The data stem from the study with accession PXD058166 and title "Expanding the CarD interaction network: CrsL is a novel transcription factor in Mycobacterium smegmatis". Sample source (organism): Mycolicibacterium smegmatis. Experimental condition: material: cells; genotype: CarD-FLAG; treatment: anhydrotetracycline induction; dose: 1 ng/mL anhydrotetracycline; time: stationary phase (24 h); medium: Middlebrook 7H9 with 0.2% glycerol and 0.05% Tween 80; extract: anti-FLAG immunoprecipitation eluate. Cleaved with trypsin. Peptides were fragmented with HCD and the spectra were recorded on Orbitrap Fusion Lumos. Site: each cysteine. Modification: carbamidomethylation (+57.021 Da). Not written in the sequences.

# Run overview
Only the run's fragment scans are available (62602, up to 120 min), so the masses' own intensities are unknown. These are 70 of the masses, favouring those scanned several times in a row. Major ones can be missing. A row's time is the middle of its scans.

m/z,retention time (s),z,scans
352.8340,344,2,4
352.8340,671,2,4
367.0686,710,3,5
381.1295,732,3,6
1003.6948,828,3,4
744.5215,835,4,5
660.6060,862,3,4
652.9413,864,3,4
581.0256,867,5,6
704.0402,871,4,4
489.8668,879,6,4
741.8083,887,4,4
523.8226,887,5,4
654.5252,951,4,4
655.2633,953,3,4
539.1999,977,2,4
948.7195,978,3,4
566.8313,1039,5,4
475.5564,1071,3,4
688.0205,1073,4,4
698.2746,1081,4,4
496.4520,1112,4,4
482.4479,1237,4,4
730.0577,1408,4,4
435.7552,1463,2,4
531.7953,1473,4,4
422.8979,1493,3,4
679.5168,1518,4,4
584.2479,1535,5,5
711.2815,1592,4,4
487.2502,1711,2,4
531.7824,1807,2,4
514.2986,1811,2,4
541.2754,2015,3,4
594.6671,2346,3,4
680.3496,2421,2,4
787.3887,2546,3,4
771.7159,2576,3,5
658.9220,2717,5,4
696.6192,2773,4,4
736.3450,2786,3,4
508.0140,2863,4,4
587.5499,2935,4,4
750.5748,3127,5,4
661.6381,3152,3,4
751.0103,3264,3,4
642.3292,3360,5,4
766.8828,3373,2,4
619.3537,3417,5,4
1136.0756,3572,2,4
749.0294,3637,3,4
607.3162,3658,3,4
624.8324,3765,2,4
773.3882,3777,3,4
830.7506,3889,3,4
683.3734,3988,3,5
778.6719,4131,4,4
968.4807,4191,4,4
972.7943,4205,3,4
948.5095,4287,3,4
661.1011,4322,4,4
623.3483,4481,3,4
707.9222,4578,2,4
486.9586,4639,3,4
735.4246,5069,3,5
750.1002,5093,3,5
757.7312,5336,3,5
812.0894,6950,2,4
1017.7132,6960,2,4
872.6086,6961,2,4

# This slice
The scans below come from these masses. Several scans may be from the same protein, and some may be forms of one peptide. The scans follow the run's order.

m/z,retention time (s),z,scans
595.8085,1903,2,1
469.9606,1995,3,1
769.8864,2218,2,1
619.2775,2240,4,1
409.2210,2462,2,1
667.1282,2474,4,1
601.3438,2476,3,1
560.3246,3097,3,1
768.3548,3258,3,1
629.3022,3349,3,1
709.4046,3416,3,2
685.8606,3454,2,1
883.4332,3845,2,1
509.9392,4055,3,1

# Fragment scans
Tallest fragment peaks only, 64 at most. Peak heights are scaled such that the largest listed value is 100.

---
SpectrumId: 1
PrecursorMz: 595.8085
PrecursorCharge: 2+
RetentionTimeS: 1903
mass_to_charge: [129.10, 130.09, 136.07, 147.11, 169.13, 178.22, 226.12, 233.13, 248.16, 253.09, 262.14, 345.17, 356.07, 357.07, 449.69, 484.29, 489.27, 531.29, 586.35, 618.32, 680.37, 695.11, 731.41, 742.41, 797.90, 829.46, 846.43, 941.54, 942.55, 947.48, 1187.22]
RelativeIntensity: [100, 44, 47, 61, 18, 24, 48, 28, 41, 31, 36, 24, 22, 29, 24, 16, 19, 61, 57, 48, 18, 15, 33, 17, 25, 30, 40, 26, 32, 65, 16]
Possible sequences:
1. GSVTDLSPGMVK (0.99)
Matched peaks: {"y1": 147.11, "y5": 531.29, "y6": 618.32, "y7": 731.41, "y8": 846.43, "y9": 947.48, "b4": 345.17, "y1-H2O": 129.10, "y1-NH3": 130.09, "b3-H2O": 226.12}

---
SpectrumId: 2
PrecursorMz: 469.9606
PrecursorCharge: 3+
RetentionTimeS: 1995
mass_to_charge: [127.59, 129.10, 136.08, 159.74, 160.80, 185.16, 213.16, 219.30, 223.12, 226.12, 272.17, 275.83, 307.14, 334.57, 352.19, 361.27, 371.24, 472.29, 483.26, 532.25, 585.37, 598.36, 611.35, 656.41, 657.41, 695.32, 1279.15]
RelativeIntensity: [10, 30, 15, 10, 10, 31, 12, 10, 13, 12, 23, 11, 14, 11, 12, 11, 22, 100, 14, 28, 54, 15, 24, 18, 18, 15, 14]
Possible sequences:
1. VLKPGGSLAITVPR (0.90)
Matched peaks: {"y2": 272.17, "y3": 371.24, "y4": 472.29, "y5": 585.37, "y6": 656.41, "y12++": 598.36, "b2": 213.16, "a2": 185.16, "internal PGGSLA": 483.26}

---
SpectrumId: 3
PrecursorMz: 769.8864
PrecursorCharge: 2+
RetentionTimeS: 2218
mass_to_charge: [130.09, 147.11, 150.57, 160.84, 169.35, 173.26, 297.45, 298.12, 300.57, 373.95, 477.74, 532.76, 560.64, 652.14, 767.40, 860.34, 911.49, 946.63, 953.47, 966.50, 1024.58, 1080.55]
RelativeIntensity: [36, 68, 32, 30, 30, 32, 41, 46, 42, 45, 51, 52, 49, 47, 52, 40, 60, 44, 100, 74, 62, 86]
Possible sequences:
1. TSNGVNAQTFCLVK (0.90)
Matched peaks: {"y1": 147.11, "y6": 767.40, "y8": 966.50, "y9": 1080.55, "y1-NH3": 130.09}

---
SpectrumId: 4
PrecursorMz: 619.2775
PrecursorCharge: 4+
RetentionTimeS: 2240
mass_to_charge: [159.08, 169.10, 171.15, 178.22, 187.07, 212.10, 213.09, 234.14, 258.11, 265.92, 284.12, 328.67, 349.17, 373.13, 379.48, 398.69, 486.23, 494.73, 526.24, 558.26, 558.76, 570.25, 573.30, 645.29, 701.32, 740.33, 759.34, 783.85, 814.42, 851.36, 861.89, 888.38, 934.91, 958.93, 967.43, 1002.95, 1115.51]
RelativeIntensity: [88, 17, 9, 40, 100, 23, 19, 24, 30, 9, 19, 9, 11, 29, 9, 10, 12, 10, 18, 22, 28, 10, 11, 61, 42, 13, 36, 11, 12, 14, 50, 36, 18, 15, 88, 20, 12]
Possible sequences:
1. DAADPAPNPHATAEEVEAAMHDSK (0.99)
Matched peaks: {"y2": 234.14, "y3": 349.17, "y4": 486.23, "y7": 759.34, "y8": 888.38, "y16++": 861.89, "y18++": 967.43, "y18+++": 645.29, "y19++": 1002.95, "y20+++": 701.32, "b2": 187.07, "b3": 258.11, "b4": 373.13, "a2": 159.08, "internal PA": 169.10, "internal PN": 212.10, "internal DP": 213.09, "internal ADP": 284.12}

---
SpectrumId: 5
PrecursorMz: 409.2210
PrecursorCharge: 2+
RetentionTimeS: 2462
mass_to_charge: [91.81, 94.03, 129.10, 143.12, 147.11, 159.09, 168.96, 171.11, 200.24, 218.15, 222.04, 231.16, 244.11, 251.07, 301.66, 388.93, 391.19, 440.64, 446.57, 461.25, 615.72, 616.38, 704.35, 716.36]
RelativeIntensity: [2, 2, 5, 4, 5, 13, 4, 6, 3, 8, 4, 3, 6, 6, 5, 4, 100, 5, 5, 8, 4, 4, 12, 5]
Possible sequences:
1. LGWGWAK (0.99)
Matched peaks: {"y1": 147.11, "y2": 218.15, "y4": 461.25, "y6": 704.35, "b2": 171.11, "y1-H2O": 129.10, "a2": 143.12, "immonium W": 159.09}

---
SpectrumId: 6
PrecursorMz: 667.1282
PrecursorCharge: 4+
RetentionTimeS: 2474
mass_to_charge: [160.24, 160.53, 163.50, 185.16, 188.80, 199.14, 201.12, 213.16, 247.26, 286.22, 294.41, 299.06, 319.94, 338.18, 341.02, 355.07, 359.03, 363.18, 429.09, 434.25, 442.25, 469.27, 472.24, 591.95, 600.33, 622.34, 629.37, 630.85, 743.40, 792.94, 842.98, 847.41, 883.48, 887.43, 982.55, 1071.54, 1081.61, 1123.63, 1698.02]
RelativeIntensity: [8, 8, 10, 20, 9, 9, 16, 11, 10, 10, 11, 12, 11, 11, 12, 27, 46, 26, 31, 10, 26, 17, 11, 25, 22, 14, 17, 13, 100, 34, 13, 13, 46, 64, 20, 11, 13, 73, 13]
Possible sequences:
1. VLKSPVGSDVVVPQHPVLDVPVEQK (0.90)
Matched peaks: {"y5": 600.33, "y10": 1123.63, "y11++": 630.85, "y13++": 743.40, "y14++": 792.94, "b2": 213.16, "b9": 883.48, "b9++": 442.25, "b10": 982.55, "b11": 1081.61, "a2": 185.16, "internal VV": 199.14, "internal PQH": 363.18}

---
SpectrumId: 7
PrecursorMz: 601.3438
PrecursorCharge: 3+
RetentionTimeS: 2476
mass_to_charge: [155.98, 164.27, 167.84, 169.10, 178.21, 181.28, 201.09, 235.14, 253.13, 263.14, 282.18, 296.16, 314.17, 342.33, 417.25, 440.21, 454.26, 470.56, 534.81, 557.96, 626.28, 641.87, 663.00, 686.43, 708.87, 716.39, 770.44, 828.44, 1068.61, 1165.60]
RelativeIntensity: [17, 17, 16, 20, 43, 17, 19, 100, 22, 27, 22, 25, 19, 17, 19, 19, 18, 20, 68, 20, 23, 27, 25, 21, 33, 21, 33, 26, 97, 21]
Possible sequences:
1. YVTGVTLPVDAGIVNKR (0.90)
Matched peaks: {"y3": 417.25, "y6": 686.43, "y10": 1068.61, "y10++": 534.81, "y12++": 641.87, "y15++": 770.44, "b2": 263.14, "b7-H2O": 716.39, "a2": 235.14}

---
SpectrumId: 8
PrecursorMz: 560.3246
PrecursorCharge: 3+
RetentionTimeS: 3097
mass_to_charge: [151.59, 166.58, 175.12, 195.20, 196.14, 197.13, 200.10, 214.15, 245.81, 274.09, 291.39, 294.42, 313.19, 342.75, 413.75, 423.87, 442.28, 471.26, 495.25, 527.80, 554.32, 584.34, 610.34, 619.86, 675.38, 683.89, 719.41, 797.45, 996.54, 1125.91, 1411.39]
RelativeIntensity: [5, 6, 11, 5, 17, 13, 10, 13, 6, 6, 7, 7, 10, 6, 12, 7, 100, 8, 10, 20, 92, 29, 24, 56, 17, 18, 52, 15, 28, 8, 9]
Possible sequences:
1. QLAQAILDRLDPAVR (0.99)
Matched peaks: {"y1": 175.12, "y4": 442.28, "y7++": 413.75, "y8++": 471.26, "y9++": 527.80, "y10++": 584.34, "y11++": 619.86, "y12++": 683.89, "y13++": 719.41, "b3": 313.19, "y12-NH3++": 675.38, "b5-NH3": 495.25, "b11-H2O++": 610.34, "a2": 214.15, "p-H2O+++": 554.32, "internal AQ": 200.10}

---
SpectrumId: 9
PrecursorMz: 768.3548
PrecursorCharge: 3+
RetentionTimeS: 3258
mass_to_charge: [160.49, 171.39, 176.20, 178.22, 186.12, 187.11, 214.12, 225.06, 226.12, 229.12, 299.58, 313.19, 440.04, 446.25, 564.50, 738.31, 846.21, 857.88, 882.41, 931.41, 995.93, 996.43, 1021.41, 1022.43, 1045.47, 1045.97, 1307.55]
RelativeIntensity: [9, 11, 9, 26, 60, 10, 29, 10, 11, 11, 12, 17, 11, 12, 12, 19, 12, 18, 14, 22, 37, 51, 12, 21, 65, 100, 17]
Possible sequences:
1. NVVEFGNRDGAFDDLANYMR (0.90)
Matched peaks: {"y7": 882.41, "y15++": 857.88, "y16++": 931.41, "y17++": 995.93, "y18++": 1045.47, "b2": 214.12, "b3": 313.19, "a2": 186.12, "internal VE": 229.12, "y17++ iso1": 996.43, "y18++ iso1": 1045.97}

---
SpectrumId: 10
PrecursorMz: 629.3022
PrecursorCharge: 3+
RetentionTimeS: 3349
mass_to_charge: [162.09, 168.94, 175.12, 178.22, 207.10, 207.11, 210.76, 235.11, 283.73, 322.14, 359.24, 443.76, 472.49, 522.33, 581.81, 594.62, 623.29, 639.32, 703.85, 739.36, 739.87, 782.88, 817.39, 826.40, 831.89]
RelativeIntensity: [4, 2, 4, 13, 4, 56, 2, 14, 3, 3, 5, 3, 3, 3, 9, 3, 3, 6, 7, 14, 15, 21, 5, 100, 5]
Possible sequences:
1. SFSSAEDFEREIEALR (0.99)
Matched peaks: {"y1": 175.12, "y3": 359.24, "y7++": 443.76, "y9++": 581.81, "y10++": 639.32, "y11++": 703.85, "y12++": 739.36, "y13++": 782.88, "y14++": 826.40, "b2": 235.11, "b3": 322.14, "y14-H2O++": 817.39, "a2": 207.11, "p-H2O+++": 623.29, "y12++ iso1": 739.87}

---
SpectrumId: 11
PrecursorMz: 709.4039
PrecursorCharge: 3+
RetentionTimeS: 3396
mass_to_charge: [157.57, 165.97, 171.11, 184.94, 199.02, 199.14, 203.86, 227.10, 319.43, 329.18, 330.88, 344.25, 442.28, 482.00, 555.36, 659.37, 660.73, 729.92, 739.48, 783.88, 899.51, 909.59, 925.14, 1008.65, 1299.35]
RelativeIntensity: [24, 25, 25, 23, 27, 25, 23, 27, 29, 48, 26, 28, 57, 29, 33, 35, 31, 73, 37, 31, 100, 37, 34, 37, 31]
Possible sequences:
1. GLGTPEIPSHEVGLAILGPLR (0.90)
Matched peaks: {"y4": 442.28, "y5": 555.36, "y7": 739.48, "y9": 909.59, "y10": 1008.65, "y14++": 729.92, "y17++": 899.51, "b2": 171.11, "b4": 329.18, "internal PE": 227.10}

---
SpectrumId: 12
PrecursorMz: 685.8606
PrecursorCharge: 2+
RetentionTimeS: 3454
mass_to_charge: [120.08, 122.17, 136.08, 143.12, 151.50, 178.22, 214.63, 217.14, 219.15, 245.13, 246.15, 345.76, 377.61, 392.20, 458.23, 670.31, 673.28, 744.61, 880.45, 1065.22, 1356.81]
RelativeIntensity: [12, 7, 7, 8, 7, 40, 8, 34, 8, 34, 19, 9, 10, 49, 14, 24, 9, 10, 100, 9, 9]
Possible sequences:
1. MIFVPLPDPDAR (0.99)
Matched peaks: {"y2": 246.15, "y4": 458.23, "y6": 670.31, "y8": 880.45, "b2": 245.13, "b3": 392.20, "a2": 217.14, "immonium F": 120.08}

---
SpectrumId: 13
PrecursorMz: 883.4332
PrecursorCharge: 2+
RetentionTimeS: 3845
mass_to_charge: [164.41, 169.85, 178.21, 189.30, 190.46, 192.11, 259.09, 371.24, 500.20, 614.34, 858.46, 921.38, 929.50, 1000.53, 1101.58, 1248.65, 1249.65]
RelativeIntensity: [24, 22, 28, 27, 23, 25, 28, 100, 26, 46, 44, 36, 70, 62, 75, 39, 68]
Possible sequences:
1. TASEEFTAAMLGWPVR (0.90)
Matched peaks: {"y3": 371.24, "y5": 614.34, "y7": 858.46, "y8": 929.50, "y9": 1000.53, "y10": 1101.58, "y11": 1248.65, "b5-H2O": 500.20, "internal EE": 259.09}

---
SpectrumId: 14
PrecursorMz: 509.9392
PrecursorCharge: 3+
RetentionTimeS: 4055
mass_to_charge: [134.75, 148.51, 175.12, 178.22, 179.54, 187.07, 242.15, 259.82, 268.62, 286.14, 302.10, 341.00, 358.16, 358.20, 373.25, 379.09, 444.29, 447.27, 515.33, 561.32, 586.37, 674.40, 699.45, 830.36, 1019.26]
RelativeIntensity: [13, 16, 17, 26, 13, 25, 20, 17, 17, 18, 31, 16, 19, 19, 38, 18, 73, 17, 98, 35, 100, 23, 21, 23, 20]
Possible sequences:
1. ADDAVIDELAAAVVR (0.99)
Matched peaks: {"y1": 175.12, "y3": 373.25, "y4": 444.29, "y5": 515.33, "y6": 586.37, "y7": 699.45, "b2": 187.07, "b3": 302.10, "internal AAV": 242.15, "internal DAV": 286.14, "internal IDE": 358.16}

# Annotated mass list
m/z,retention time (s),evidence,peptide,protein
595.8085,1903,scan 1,GSVTDLSPGMVK,"Methyltransferase, UbiE/COQ5 family protein (A0QRA8)"
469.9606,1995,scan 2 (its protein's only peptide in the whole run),VLKPGGSLAITVPR,Methyltransferase type 11 (I7GAW9) (rests on one peptide)
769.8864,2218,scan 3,TSNGVNAQTFCLVK,MmpS5 protein (A0QY11)
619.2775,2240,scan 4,DAADPAPNPHATAEEVEAAMHDSK,"Methyltransferase, UbiE/COQ5 family protein (A0QRA8)"
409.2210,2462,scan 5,LGWGWAK,"Methyltransferase, UbiE/COQ5 family protein (A0QRA8)"
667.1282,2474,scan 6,VLKSPVGSDVVVPQHPVLDVPVEQK,Choline/carnitine/betaine transporter (I7F9R6)
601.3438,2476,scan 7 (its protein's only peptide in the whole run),YVTGVTLPVDAGIVNKR,Short-chain dehydrogenase/reductase SDR (I7FC25) (rests on one peptide)
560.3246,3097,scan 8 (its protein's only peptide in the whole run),QLAQAILDRLDPAVR,Uncharacterized protein (A0R038) (rests on one peptide)
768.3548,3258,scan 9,NVVEFGNRDGAFDDLANYMR,"Cell division control protein Cdc48, AAA+ ATPase family (I7G538)"
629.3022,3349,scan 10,SFSSAEDFEREIEALR,nrdR
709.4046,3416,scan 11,GLGTPEIPSHEVGLAILGPLR,nrdR
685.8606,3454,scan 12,MIFVPLPDPDAR,"Cell division control protein Cdc48, AAA+ ATPase family (I7G538)"
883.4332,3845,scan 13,TASEEFTAAMLGWPVR,"Methyltransferase, UbiE/COQ5 family protein (A0QRA8)"
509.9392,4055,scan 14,ADDAVIDELAAAVVR,"Cell division control protein Cdc48, AAA+ ATPase family (I7G538)"

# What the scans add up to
- Scans 1, 4, 5 and 13: 4 peptides of Methyltransferase, UbiE/COQ5 family protein (MSMEG_1049, A0QRA8). These scans cover residues 6-29, 103-114, 257-272 and 283-289 of its 326 residues.
- Scans 9, 12 and 14: 3 peptides of Cell division control protein Cdc48, AAA+ ATPase family (MSMEI_1814, I7G538). These scans cover residues 28-42, 308-319 and 401-420 of its 425 residues.
- Scans 10 and 11: 2 peptides of Transcriptional repressor NrdR (nrdR, A0QVY8). These scans cover residues 94-114 and 130-145 of its 150 residues.